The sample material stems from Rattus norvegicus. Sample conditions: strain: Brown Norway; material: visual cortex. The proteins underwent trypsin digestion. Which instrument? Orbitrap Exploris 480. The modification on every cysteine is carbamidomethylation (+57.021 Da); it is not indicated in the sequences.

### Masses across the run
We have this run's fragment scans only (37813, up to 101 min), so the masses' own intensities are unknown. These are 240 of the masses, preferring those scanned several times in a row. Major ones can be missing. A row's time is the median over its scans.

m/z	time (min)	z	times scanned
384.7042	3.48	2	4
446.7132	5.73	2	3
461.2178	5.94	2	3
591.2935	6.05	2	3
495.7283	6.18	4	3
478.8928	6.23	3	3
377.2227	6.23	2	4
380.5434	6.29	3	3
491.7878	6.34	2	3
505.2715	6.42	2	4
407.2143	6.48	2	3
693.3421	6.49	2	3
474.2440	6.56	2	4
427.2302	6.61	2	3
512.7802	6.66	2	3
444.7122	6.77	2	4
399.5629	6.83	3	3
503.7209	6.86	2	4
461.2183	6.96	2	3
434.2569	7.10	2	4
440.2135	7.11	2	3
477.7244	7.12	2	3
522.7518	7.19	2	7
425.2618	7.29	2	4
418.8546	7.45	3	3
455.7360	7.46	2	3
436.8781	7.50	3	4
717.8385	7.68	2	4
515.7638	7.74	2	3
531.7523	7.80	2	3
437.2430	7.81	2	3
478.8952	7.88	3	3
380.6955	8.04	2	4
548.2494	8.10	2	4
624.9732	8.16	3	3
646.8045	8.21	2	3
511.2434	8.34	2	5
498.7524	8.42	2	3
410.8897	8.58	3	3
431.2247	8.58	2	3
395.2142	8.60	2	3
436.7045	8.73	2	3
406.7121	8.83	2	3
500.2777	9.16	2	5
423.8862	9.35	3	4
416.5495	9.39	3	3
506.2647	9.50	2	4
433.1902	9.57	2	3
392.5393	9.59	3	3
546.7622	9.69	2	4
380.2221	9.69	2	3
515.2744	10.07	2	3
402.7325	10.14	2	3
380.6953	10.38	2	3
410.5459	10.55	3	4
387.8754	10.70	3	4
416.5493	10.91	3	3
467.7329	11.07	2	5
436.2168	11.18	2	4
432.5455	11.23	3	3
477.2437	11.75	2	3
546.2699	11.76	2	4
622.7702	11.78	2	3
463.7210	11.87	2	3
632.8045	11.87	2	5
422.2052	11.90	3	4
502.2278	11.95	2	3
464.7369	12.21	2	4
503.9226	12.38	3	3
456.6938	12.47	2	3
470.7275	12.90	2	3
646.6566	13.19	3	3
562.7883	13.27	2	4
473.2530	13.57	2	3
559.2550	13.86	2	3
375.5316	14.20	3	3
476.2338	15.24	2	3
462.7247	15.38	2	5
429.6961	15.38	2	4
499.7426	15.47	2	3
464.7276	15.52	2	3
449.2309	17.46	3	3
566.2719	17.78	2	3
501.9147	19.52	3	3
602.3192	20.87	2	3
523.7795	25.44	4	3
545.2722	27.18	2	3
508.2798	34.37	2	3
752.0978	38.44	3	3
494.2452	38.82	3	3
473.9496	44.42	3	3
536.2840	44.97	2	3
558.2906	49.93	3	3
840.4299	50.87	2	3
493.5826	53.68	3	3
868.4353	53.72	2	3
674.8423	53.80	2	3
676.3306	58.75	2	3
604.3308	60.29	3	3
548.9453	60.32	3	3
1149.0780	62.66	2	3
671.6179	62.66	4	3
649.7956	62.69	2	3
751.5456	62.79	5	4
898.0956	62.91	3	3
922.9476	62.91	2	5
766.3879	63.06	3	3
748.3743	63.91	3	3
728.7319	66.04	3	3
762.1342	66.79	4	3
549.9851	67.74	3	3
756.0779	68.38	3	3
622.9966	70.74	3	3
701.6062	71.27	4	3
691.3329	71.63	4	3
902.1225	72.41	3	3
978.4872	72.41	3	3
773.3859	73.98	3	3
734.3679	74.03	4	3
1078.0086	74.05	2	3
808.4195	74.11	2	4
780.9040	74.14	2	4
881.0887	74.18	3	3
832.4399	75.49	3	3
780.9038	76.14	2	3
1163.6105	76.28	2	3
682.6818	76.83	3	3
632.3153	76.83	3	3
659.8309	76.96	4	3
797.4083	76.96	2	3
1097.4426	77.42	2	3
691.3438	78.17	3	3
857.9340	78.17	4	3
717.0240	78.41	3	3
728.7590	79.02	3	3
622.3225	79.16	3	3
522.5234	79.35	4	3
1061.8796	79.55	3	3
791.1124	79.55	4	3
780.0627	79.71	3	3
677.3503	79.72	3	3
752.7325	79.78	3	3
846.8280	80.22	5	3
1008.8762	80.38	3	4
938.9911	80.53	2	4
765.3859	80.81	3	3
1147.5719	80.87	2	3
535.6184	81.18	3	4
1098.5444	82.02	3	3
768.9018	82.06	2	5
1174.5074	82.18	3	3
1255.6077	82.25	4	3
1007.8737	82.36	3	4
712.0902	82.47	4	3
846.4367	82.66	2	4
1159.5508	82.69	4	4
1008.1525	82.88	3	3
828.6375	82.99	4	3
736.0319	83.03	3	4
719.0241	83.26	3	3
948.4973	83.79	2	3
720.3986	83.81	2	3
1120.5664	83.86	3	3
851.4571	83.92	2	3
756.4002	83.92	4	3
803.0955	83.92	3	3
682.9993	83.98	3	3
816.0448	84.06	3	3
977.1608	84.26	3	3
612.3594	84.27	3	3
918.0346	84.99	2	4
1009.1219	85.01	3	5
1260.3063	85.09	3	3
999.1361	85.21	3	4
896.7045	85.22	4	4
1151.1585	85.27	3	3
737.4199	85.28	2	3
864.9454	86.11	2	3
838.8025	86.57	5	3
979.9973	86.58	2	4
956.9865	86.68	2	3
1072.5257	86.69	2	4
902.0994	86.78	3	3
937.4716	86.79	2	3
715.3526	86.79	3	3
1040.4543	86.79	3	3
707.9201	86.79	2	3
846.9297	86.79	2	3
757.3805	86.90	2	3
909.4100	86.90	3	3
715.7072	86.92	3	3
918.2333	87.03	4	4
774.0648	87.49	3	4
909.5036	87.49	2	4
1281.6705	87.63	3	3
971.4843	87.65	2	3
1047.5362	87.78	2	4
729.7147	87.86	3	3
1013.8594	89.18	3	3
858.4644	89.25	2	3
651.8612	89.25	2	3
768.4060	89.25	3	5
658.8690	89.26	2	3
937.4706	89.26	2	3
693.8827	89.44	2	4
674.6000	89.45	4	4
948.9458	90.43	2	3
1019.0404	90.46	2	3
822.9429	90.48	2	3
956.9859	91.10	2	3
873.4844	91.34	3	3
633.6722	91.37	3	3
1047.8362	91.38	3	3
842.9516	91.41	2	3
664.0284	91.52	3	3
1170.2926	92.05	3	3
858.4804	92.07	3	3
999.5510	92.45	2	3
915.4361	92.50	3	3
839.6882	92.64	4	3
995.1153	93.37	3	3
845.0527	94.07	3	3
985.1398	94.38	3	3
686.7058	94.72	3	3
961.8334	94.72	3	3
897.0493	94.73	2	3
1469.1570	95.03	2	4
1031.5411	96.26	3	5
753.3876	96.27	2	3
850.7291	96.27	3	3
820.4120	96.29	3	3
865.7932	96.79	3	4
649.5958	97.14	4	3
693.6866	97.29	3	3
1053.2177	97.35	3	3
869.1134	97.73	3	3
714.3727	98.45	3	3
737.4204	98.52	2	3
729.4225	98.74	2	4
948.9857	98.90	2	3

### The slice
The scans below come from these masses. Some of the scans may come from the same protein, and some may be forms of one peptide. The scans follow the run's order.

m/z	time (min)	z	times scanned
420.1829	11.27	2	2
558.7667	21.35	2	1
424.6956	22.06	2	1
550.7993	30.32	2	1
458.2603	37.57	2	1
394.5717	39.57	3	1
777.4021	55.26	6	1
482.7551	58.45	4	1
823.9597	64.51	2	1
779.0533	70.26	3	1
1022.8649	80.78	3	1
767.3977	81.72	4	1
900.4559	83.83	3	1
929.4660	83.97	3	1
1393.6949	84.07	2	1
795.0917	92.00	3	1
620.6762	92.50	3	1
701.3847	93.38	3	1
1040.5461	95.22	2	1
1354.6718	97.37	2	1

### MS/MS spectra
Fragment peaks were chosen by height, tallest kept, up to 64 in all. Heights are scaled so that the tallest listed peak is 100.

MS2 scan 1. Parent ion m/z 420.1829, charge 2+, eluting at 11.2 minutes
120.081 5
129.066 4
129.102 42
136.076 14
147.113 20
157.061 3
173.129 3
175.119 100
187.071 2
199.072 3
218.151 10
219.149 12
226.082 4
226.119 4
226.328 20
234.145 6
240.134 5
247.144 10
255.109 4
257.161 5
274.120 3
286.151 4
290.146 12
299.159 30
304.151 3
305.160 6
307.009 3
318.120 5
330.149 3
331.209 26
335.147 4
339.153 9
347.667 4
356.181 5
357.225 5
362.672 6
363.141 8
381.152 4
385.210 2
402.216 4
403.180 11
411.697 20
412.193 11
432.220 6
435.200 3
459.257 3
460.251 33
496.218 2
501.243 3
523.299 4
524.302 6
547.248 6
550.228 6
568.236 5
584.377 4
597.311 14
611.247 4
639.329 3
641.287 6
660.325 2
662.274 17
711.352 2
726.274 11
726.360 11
Peak annotations: 175.119 = y1; 662.274 = y6-CH4SO; 726.274 = y6; 432.220 = y4-CH4SO; 547.248 = y5-CH4SO; 611.247 = y5; 496.218 = y4
Putative IDs:
  IDDM(ox)SSR (99%)
Source protein: Heat shock factor-binding protein 1 (Hsbp1, Q8K3X8)

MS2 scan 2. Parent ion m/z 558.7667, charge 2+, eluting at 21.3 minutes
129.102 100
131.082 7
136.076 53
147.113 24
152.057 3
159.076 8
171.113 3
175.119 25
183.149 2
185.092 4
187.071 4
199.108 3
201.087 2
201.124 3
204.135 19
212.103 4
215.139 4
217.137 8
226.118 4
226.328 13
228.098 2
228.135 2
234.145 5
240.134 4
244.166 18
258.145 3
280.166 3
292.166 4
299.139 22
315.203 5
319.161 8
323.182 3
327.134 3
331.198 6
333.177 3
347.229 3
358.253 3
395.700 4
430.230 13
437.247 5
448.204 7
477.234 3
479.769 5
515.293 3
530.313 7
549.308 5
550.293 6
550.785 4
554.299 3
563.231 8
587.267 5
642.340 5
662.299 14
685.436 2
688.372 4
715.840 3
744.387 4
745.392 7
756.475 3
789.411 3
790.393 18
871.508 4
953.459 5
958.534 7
Peak annotations: -
Putative IDs: no confident match

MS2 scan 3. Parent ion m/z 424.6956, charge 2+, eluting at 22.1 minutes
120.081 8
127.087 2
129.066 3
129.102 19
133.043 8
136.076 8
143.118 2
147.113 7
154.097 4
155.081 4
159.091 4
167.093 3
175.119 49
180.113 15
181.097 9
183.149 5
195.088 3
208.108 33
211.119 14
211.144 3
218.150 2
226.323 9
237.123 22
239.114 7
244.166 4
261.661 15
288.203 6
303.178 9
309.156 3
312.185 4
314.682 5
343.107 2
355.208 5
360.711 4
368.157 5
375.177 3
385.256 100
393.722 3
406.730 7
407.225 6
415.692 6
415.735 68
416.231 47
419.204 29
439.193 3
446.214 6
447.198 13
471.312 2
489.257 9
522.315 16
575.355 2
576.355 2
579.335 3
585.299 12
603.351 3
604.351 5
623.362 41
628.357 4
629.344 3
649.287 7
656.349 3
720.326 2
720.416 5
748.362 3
Peak annotations: 175.119 = y1; 303.178 = y3; 489.257 = y4; 133.043 = C(cam) immonium; 649.287 = y5; 415.692 = precursor-H2O 2+; 159.091 = W immonium; 720.326 = y6; 343.107 = b3-NH3
Putative IDs:
  QACWGAR (90%)
Source protein: Cytochrome c oxidase assembly factor 6 (Coa6, A0ABK0LE58)

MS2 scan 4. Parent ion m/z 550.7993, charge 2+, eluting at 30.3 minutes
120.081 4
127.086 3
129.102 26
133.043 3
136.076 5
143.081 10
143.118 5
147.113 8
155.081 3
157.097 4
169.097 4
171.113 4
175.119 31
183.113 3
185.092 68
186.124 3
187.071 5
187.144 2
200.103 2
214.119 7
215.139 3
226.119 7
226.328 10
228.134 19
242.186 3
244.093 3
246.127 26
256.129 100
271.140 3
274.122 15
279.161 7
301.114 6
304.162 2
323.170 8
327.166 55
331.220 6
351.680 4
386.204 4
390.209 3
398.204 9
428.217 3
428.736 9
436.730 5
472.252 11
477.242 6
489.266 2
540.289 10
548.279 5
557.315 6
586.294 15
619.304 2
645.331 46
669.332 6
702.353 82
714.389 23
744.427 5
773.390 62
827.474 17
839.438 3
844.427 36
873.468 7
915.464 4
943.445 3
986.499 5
Peak annotations: 175.119 = y1; 246.127 = a2; 714.389 = y6; 827.474 = y7; 274.122 = b2; 586.294 = y5; 472.252 = y4; 133.043 = a1; 304.162 = y2
Putative IDs:
  CLIKNPAER (99%)
Source protein: Dual specificity mitogen-activated protein kinase kinase 1 (Map2k1, Q01986) (or a close relative)

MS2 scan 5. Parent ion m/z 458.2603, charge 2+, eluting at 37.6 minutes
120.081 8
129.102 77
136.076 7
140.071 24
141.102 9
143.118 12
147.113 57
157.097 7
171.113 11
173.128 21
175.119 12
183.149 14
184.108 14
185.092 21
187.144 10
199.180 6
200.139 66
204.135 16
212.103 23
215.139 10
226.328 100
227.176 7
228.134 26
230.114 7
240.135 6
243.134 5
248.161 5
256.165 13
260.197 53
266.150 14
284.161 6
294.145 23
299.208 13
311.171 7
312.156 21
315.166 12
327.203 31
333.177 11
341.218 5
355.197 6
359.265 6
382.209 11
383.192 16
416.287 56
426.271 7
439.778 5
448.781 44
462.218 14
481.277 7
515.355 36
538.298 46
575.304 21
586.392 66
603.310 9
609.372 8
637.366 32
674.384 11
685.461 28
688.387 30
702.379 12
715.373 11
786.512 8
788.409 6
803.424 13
Peak annotations: 129.102 = y1-H2O; 200.139 = a2; 147.113 = y1; 688.387 = y6; 228.134 = b2; 575.304 = y5; 204.135 = y2; 462.218 = y4; 315.166 = y3-H2O; 333.177 = y3; 341.218 = b3
Putative IDs:
  NIILEEGK (95%)
Source protein: Cofilin-1 (Cfl1, P45592)

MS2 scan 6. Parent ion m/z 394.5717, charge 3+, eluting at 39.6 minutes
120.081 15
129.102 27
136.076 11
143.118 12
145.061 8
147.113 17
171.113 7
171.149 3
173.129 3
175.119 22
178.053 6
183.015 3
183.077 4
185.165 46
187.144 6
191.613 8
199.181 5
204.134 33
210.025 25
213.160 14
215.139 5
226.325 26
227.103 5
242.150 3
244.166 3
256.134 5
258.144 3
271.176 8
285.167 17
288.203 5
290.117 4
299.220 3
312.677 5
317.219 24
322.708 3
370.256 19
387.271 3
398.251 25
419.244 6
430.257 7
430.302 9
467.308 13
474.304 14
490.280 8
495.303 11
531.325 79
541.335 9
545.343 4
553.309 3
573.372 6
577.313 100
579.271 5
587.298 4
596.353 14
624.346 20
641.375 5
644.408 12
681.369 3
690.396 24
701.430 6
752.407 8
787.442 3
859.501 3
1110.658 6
Peak annotations: 204.134 = y2; 129.102 = y1-H2O; 398.251 = b4; 317.219 = y3; 624.346 = b6; 370.256 = a4; 285.167 = b3; 147.113 = y1; 596.353 = a6; 467.308 = a5; 495.303 = b5; 541.335 = y5-NH3; 430.302 = y4; 752.407 = b7; 1110.658 = y10; 312.677 = b6 2+
Putative IDs:
  AGRIPEQILGK (99%)
Source protein: Dual specificity mitogen-activated protein kinase kinase 1 (Map2k1, Q01986)
Probable second peptide in the scan: SGLGSVLR, charge 2, m/z 394.73; its peaks: 145.061 = b2; 175.119 = y1; 258.144 = b3; 288.203 = y2; 387.271 = y3; 474.304 = y4; 531.325 = y5; 644.408 = y6; 701.430 = y7

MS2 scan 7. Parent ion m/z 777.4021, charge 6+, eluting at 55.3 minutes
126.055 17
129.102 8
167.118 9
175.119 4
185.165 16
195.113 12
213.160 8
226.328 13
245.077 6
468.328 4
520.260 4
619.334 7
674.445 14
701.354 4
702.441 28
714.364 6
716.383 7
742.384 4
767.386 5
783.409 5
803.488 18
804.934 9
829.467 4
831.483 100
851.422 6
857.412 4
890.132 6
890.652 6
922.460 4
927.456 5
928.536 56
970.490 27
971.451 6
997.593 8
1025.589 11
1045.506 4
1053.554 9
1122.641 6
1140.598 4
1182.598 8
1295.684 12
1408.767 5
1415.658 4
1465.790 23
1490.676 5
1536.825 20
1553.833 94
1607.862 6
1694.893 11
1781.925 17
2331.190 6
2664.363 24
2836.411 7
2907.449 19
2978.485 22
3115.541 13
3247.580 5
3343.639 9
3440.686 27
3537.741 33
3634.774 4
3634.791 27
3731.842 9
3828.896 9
Peak annotations: -
Putative IDs: no peptide assigned

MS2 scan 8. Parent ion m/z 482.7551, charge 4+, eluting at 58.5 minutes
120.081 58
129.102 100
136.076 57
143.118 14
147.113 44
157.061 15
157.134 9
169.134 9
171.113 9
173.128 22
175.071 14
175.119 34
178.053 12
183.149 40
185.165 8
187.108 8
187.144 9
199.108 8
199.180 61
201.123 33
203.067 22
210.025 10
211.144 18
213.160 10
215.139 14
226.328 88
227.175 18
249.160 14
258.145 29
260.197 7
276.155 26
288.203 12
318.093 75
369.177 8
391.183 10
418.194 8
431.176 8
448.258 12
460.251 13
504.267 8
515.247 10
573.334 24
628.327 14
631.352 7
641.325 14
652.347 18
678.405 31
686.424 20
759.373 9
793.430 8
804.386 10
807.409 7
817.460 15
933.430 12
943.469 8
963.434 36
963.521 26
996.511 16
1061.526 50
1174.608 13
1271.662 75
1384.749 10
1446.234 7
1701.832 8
Peak annotations: 129.102 = y1-H2O; 1271.662 = y10; 318.093 = internal SDD; 199.180 = a2; 136.076 = Y immonium; 1061.526 = y8; 147.113 = y1; 258.145 = y2-H2O; 276.155 = y2; 227.175 = b2; 641.325 = y5; 1174.608 = y9; 933.430 = y7; 804.386 = y6; 1384.749 = y11; 391.183 = y3; 504.267 = y4; 1701.832 = y14; 431.176 = internal LSDD
Putative IDs:
  ILSDDIPIKEYHIDEK (99%)
Source protein: UV excision repair protein RAD23 (Rad23a, A6IY71)

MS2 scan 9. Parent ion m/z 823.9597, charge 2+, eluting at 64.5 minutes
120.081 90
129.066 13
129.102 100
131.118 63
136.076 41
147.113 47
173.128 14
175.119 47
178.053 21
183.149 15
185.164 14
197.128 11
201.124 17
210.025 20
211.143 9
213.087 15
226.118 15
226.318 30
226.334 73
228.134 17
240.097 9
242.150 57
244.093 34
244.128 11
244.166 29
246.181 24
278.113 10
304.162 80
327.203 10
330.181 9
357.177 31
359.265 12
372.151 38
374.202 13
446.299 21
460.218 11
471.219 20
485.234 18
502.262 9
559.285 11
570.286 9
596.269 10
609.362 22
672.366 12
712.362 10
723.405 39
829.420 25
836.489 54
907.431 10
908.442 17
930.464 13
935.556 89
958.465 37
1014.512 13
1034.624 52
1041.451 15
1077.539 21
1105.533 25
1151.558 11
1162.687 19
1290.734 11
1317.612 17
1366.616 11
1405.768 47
Peak annotations: 129.102 = y1-H2O; 935.556 = y8; 242.150 = b2; 836.489 = y7; 1034.624 = y9; 1405.768 = y12; 147.113 = y1; 136.076 = Y immonium; 723.405 = y6; 372.151 = internal QDQ; 357.177 = b3; 246.181 = y2; 609.362 = y5; 446.299 = y4; 471.219 = internal DQQV; 1162.687 = y10; 485.234 = b4; 359.265 = y3; 1290.734 = y11; 327.203 = internal QVV; 596.269 = b5-NH3; 712.362 = b6
Putative IDs:
  LQDQQVVINYSIVK (99%)
Source protein: Ena/VASP-like protein (Evl, O08719)

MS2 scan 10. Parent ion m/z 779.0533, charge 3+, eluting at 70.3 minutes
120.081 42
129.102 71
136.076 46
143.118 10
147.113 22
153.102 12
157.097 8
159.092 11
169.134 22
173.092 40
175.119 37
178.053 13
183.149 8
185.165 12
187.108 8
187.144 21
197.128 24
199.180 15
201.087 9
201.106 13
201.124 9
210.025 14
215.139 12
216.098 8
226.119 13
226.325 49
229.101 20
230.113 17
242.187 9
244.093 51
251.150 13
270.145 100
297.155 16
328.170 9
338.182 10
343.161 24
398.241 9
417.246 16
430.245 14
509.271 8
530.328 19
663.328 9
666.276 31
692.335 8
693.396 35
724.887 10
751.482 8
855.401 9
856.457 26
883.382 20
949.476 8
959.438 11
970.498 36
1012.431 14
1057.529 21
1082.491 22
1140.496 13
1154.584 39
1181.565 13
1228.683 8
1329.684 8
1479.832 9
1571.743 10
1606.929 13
Peak annotations: 136.076 = Y immonium; 1154.584 = y9; 175.119 = y1; 970.498 = y7; 693.396 = y5; 856.457 = y6; 197.128 = b2; 169.134 = a2; 1057.529 = y8; 530.328 = y4; 417.246 = y3; 1181.565 = b11; 1571.743 = y13; 338.182 = internal SLH; 328.170 = b3; 692.335 = y11 2+
Putative IDs:
  VPMVSLHSTDNPSNYYILER (99%)
Source protein: Inactive dipeptidyl peptidase 10 (Dpp10, Q6Q629)

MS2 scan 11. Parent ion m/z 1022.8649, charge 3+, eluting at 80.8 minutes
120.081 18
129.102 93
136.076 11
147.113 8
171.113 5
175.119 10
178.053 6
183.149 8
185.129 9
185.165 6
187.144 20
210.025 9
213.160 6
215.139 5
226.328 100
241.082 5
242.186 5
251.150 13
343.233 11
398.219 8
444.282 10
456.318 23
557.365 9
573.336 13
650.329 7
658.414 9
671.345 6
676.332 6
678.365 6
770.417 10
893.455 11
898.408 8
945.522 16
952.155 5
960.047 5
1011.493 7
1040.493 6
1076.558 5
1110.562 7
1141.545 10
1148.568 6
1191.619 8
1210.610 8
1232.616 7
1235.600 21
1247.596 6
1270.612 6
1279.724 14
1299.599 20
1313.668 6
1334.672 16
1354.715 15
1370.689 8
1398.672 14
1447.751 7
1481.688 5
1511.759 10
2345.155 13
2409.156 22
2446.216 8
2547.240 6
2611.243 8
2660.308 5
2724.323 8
Peak annotations: 456.318 = b4; 2409.156 = y22; 1235.600 = y12-CH4SO; 187.144 = a2; 1299.599 = y12; 1334.672 = y13-CH4SO; 1398.672 = y13; 2345.155 = y22-CH4SO; 136.076 = Y immonium; 343.233 = b3; 893.455 = y8; 1141.545 = y10; 1511.759 = y14; 175.119 = y1; 444.282 = internal KLTT; 658.414 = b6; 557.365 = b5; 2724.323 = y25; 2446.216 = y23-CH4SO; 2611.243 = y24; 1191.619 = b11; 1447.751 = y14-CH4SO; 650.329 = y5; 2547.240 = y24-CH4SO; 1040.493 = y9; 1148.568 = y11-CH4SO; 215.139 = b2
Putative IDs:
  TLKLTTPTYGDLNHLVSATM(ox)SGVTTCLR (90%)
Source protein: Tubulin beta-5 chain (Tubb5, P69897) (or a close relative)

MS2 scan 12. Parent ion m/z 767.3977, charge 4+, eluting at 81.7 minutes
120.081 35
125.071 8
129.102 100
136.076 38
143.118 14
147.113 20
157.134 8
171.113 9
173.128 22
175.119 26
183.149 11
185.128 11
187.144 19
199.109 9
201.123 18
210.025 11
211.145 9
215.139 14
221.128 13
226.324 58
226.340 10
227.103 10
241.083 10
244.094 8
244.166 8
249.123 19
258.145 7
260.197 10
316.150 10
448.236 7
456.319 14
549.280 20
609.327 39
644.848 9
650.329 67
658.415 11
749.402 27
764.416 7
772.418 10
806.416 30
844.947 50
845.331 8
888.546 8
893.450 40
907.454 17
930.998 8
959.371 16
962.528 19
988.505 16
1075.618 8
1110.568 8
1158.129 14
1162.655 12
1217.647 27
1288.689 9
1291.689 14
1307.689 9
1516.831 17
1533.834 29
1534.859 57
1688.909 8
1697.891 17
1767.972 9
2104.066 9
The same neutral mass as scan 11, in a different charge state. Recurring here: scan 11's b2, b4, b6, y1, y5 and y8.
Peak annotations: 650.329 = y5; 893.450 = y8; 136.076 = Y immonium; 806.416 = y7; 749.402 = y6; 175.119 = y1; 549.280 = y4; 187.144 = a2; 215.139 = b2; 456.319 = b4; 658.415 = b6; 1767.972 = b16; 448.236 = y3; 258.145 = internal VSA
Putative IDs:
  TLKLTTPTYGDLNHLVSATM(ox)SGVTTCLR (90%)
Source protein: Tubulin beta-5 chain (Tubb5, P69897) (or a close relative)

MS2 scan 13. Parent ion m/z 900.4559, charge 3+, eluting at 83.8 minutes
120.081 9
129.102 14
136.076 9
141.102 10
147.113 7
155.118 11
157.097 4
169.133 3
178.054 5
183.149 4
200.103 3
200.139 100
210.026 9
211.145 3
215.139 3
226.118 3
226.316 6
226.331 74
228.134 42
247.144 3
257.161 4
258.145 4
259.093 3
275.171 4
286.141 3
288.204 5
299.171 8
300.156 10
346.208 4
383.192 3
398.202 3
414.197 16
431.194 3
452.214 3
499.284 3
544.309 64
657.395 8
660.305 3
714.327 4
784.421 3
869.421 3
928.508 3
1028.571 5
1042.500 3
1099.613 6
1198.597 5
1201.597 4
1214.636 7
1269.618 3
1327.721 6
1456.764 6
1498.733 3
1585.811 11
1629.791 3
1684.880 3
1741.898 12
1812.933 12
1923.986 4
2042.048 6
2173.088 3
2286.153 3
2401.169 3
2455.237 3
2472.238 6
Peak annotations: 200.139 = a2; 544.309 = y5; 228.134 = b2; 414.197 = b4; 129.102 = y1-H2O; 1741.898 = y16; 1812.933 = y17; 1585.811 = y14; 300.156 = internal IAD; 299.171 = b3; 657.395 = y6; 147.113 = y1; 1214.636 = y11; 2042.048 = y19; 1327.721 = y12; 2472.238 = y23; 1456.764 = y13; 1099.613 = y10; 1028.571 = y9; 1923.986 = y18-NH3; 157.097 = internal GV; 346.208 = y3; 257.161 = y2-H2O; 258.145 = y2-NH3; 275.171 = y2; 183.149 = internal IP-CO; 1684.880 = y15; 211.145 = internal IP; 869.421 = b8-H2O; 2401.169 = y22; 200.103 = internal QA; 431.194 = internal ADLM; 2286.153 = y21; 286.141 = internal GVE; 2173.088 = y20; 259.093 = internal EE; 398.202 = internal PTAQ
Putative IDs:
  NIADLMTQAGVEELDAENKIPTAQK (99%)
Source protein: Heat shock factor-binding protein 1 (Hsbp1, Q8K3X8)

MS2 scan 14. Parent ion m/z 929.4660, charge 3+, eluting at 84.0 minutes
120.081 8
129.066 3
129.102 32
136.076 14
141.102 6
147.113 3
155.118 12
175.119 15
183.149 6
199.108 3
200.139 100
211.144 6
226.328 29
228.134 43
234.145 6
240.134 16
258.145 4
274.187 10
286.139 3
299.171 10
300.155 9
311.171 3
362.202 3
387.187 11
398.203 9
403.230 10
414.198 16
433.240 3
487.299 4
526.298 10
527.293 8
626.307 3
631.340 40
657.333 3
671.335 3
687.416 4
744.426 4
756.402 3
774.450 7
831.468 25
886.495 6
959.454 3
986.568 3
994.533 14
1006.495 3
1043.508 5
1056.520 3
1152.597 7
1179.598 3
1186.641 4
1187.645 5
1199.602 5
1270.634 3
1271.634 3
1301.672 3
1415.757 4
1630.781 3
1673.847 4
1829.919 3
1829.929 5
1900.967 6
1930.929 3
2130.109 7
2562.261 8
Against scan 13, the neutral mass is about 87.03 Da heavier. Recurring here: that scan's b2, b3 and b4. Moved by the same mass: scan 13's y1 to 234.145 (y2 here), y2 to 362.202 (y3 here), y3 to 433.240 (y4 here), y5 to 631.340 (y6 here), y6 to 744.426 (y7 here).
Peak annotations: 200.139 = a2; 228.134 = b2; 631.340 = y6; 414.198 = b4; 299.171 = b3; 526.298 = internal PTAQK; 300.155 = internal IAD; 398.203 = internal PTAQ; 234.145 = y2; 1187.645 = y11 isotope; 744.426 = y7; 1186.641 = y11; 986.568 = y9; 1056.520 = y20-NH3 2+; 1301.672 = y12; 286.139 = internal GVE; 433.240 = y4; 362.202 = y3
Putative IDs:
  NIADLMTQAGVEELDAENKIPTAQKS (90%)
Source protein: Heat shock factor-binding protein 1 (Hsbp1, Q8K3X8)

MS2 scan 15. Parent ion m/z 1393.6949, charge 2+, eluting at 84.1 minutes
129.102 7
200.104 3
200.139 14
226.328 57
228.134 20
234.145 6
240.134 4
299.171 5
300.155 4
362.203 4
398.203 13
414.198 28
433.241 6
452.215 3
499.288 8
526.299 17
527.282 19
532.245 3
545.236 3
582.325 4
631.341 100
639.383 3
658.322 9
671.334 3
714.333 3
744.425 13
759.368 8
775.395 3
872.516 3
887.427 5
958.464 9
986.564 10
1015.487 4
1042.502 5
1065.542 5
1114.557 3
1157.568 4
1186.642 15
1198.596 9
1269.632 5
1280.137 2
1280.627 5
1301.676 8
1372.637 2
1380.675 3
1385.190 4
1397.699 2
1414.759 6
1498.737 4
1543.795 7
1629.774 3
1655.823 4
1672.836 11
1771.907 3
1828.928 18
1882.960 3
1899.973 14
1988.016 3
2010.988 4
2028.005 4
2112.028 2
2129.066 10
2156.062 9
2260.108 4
The same neutral mass as scan 14, at another charge and at about the same time. Shared peaks include scan 14's y2, y3, y4, y6, y7, y9, y11 and y12.
Peak annotations: 631.341 = y6; 414.198 = b4; 228.134 = b2; 527.282 = b5; 1828.928 = y17; 526.299 = internal PTAQK; 1186.642 = y11; 200.139 = a2; 1899.973 = y18; 398.203 = internal PTAQ; 744.425 = y7; 1672.836 = y15; 986.564 = y9; 2129.066 = y20; 658.322 = b6; 2156.062 = b20; 958.464 = b9; 499.288 = a5; 759.368 = b7; 1301.676 = y12; 1543.795 = y14; 234.145 = y2; 1414.759 = y13; 433.241 = y4; 887.427 = b8; 1280.627 = y24 2+ isotope; 299.171 = b3; 2010.988 = y19-NH3; 1385.190 = precursor-NH3 2+; 300.155 = internal IAD; 362.203 = y3; 2260.108 = y21; 1015.487 = b10; 1655.823 = y15-NH3; 1114.557 = b11; 872.516 = y8; 200.104 = internal QA; 1771.907 = y16; 1280.137 = y24 2+; 1372.637 = b13; 2112.028 = y20-NH3
Putative IDs:
  NIADLMTQAGVEELDAENKIPTAQKS (99%)
Source protein: Heat shock factor-binding protein 1 (Hsbp1, Q8K3X8)

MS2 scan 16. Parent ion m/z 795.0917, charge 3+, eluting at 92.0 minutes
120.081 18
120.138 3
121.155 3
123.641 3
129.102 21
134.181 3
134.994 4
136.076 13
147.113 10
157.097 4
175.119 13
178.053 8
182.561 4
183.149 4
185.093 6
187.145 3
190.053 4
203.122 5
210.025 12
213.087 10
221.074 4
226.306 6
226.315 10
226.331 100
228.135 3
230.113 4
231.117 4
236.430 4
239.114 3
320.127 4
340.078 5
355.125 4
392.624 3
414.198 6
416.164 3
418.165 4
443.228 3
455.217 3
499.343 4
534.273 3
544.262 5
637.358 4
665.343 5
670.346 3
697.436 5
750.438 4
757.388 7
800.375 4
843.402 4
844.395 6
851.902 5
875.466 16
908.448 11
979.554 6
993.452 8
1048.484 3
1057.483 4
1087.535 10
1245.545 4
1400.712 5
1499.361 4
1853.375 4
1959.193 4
Peak annotations: 120.081 = F immonium; 875.466 = b7; 1087.535 = b9; 213.087 = y2-NH3; 757.388 = y7; 414.198 = y4; 1400.712 = b12; 665.343 = b11 2+; 230.113 = y2; 670.346 = y6
Putative IDs:
  FRTIDIEPDIEALLSKQPSNP (90%)
Source protein: Glutathione peroxidase 1 (Gpx1, P04041)

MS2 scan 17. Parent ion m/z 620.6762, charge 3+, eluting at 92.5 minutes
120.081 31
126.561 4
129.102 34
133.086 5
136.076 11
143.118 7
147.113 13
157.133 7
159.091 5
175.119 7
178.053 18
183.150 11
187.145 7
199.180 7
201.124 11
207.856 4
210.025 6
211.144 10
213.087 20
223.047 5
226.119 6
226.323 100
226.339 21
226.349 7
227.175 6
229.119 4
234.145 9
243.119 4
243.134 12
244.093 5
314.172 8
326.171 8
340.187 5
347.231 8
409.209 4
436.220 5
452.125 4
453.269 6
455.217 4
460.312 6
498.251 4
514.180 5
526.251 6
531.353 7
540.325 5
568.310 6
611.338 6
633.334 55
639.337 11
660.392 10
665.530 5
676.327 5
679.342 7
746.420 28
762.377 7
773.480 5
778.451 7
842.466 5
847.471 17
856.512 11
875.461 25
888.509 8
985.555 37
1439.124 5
Peak annotations: 633.334 = b5; 985.555 = y9; 129.102 = y1-H2O; 120.081 = F immonium; 746.420 = b6; 875.461 = b7; 847.471 = a7; 147.113 = y1; 639.337 = internal PDIEAL; 660.392 = y6; 234.145 = y2; 888.509 = y8; 326.171 = internal PDI; 314.172 = internal IEA; 347.231 = y3; 531.353 = y5; 526.251 = internal PDIEA; 460.312 = y4; 773.480 = y7; 340.187 = internal IEP; 455.217 = internal DIEP
Putative IDs:
  FRTIDIEPDIEALLSK (99%)
Source protein: Glutathione peroxidase 1 (Gpx1, P04041)

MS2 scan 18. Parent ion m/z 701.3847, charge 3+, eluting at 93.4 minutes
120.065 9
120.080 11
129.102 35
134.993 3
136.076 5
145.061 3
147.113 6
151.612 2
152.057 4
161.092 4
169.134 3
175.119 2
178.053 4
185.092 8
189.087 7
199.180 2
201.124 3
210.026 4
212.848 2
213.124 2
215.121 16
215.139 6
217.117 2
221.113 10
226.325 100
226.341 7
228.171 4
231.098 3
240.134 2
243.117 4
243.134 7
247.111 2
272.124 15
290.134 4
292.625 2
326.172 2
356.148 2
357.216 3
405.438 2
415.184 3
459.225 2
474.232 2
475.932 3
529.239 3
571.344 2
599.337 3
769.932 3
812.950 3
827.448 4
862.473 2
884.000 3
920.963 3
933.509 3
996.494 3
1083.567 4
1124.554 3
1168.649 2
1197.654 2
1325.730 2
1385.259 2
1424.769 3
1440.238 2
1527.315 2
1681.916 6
Peak annotations: 221.113 = y2; 120.065 = y1; 1681.916 = b15; 228.171 = b2; 827.448 = b7; 290.134 = y3-H2O; 599.337 = b5; 812.950 = b14 2+; 357.216 = b3; 1424.769 = b12; 571.344 = a5
Putative IDs:
  VKEEIIDAIRQELSGISTT (90%)
Source protein: Ena/VASP-like protein (Evl, O08719)

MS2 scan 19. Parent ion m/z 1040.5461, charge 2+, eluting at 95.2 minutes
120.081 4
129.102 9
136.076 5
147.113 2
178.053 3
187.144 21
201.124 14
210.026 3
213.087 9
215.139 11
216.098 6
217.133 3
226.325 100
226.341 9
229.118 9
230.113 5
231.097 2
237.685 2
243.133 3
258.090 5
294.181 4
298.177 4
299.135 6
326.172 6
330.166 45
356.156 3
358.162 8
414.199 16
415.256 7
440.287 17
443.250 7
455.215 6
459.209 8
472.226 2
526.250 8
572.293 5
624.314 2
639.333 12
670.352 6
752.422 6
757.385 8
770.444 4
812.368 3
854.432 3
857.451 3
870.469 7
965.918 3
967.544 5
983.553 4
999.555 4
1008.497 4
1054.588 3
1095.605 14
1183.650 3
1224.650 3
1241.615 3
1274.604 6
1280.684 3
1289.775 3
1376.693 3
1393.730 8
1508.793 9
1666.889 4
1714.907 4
Relative to scan 16, the neutral mass is about 303.18 Da lighter. Recurring here: scan 16's y2, y4, y6 and y7. Moved by the same mass: that scan's b7 to 572.293 (b5 here).
Peak annotations: 330.166 = b3; 187.144 = a2; 414.199 = y4; 639.333 = internal PDIEAL; 215.139 = b2; 213.087 = y2-NH3; 1508.793 = y14; 757.385 = y7; 1393.730 = y13-H2O; 526.250 = internal PDIEA; 358.162 = internal DIE; 870.469 = y8; 415.256 = a4; 443.250 = b4; 326.172 = internal PDI; 455.215 = internal DIEP; 299.135 = y3-H2O; 670.352 = y6; 230.113 = y2; 572.293 = b5; 1666.889 = b15; 1008.497 = b9-H2O; 983.553 = y9; 1054.588 = y10
Putative IDs:
  TIDIEPDIEALLSKQPSNP (99%)
Source protein: Glutathione peroxidase 1 (Gpx1, P04041)

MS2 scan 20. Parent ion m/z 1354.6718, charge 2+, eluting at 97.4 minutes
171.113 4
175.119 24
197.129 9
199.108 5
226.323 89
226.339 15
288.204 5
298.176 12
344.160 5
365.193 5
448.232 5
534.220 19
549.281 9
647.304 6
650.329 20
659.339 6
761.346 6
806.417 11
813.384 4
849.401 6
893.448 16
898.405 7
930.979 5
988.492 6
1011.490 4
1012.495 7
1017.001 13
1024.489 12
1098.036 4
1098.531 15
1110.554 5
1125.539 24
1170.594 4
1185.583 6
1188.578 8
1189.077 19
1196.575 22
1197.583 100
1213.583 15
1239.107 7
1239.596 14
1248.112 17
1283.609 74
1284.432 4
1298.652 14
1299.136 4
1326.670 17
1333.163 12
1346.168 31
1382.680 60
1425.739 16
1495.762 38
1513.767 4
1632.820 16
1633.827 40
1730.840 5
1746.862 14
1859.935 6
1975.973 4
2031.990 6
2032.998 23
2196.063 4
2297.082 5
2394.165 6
Against scan 12, the neutral mass is about 358.23 Da lighter. Recurring here: that scan's y1, y3, y4, y5, y7 and y8.
Peak annotations: 1283.609 = y12; 1382.680 = y13; 1495.762 = y14; 1346.168 = precursor-NH3 2+; 1125.539 = y10; 175.119 = y1; 1196.575 = y11; 650.329 = y5; 1189.077 = y22-NH3 2+ isotope; 534.220 = internal PTYGD; 1326.670 = b12; 1425.739 = b13; 893.448 = y8; 1632.820 = y15; 1213.583 = b11; 1746.862 = y16; 298.176 = b3-H2O; 1024.489 = y9; 806.417 = y7; 549.281 = y4; 197.129 = b2-H2O; 1188.578 = y22-NH3 2+; 1185.583 = a11; 1859.935 = y17; 2031.990 = y19; 849.401 = b8; 647.304 = internal PTYGDL; 659.339 = b6-H2O; 448.232 = y3; 199.108 = internal TP; 288.204 = y2; 365.193 = internal LNH; 171.113 = internal TP-CO; 1098.036 = y20 2+
Putative IDs:
  LTTPTYGDLNHLVSATMSGVTTCLR (99%)
Source protein: Tubulin beta-5 chain (Tubb5, P69897) (or a close relative)

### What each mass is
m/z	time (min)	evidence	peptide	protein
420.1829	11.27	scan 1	IDDM(ox)SSR	Hsbp1
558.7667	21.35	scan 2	not assigned	-
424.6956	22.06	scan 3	QACWGAR	Coa6
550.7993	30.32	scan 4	CLIKNPAER	Map2k1 (or a close relative)
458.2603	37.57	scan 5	NIILEEGK	Cfl1
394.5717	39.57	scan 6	AGRIPEQILGK	Map2k1
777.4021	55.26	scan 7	not assigned	-
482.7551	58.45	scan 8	ILSDDIPIKEYHIDEK	Rad23a
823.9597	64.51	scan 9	LQDQQVVINYSIVK	Evl
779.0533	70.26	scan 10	VPMVSLHSTDNPSNYYILER	Dpp10
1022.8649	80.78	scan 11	TLKLTTPTYGDLNHLVSATM(ox)SGVTTCLR	Tubb5 (or a close relative)
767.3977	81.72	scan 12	TLKLTTPTYGDLNHLVSATM(ox)SGVTTCLR	Tubb5 (or a close relative)
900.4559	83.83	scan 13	NIADLMTQAGVEELDAENKIPTAQK	Hsbp1
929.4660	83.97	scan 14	NIADLMTQAGVEELDAENKIPTAQKS	Hsbp1
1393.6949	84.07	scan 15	NIADLMTQAGVEELDAENKIPTAQKS	Hsbp1
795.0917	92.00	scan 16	FRTIDIEPDIEALLSKQPSNP	Gpx1
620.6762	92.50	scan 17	FRTIDIEPDIEALLSK	Gpx1
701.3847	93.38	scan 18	VKEEIIDAIRQELSGISTT	Evl
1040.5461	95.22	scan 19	TIDIEPDIEALLSKQPSNP	Gpx1
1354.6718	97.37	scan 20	LTTPTYGDLNHLVSATMSGVTTCLR	Tubb5 (or a close relative)

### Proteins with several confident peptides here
- Scans 1, 13, 14 and 15: 3 peptides of Heat shock factor-binding protein 1 (Hsbp1, Q8K3X8). These scans cover residues 38-44 and 51-76 of its 76 residues.
- Scans 4 and 6: 2 peptides of Dual specificity mitogen-activated protein kinase kinase 1 (Map2k1, Q01986). These scans cover residues 158-168 and 341-349 of its 393 residues. 1 of the peptides could also come from a close relative.
- Scans 9 and 18: 2 peptides of Ena/VASP-like protein (Evl, O08719). These scans cover residues 60-73 and 402-420 of its 420 residues.
- Scans 11, 12 and 20: 2 peptides of Tubulin beta-5 chain (Tubb5, P69897). These scans cover residues 214-241 of its 444 residues. Each could also come from a close relative.
- Scans 16, 17 and 19: 3 peptides of Glutathione peroxidase 1 (Gpx1, P04041). These scans cover residues 181-201 of its 201 residues.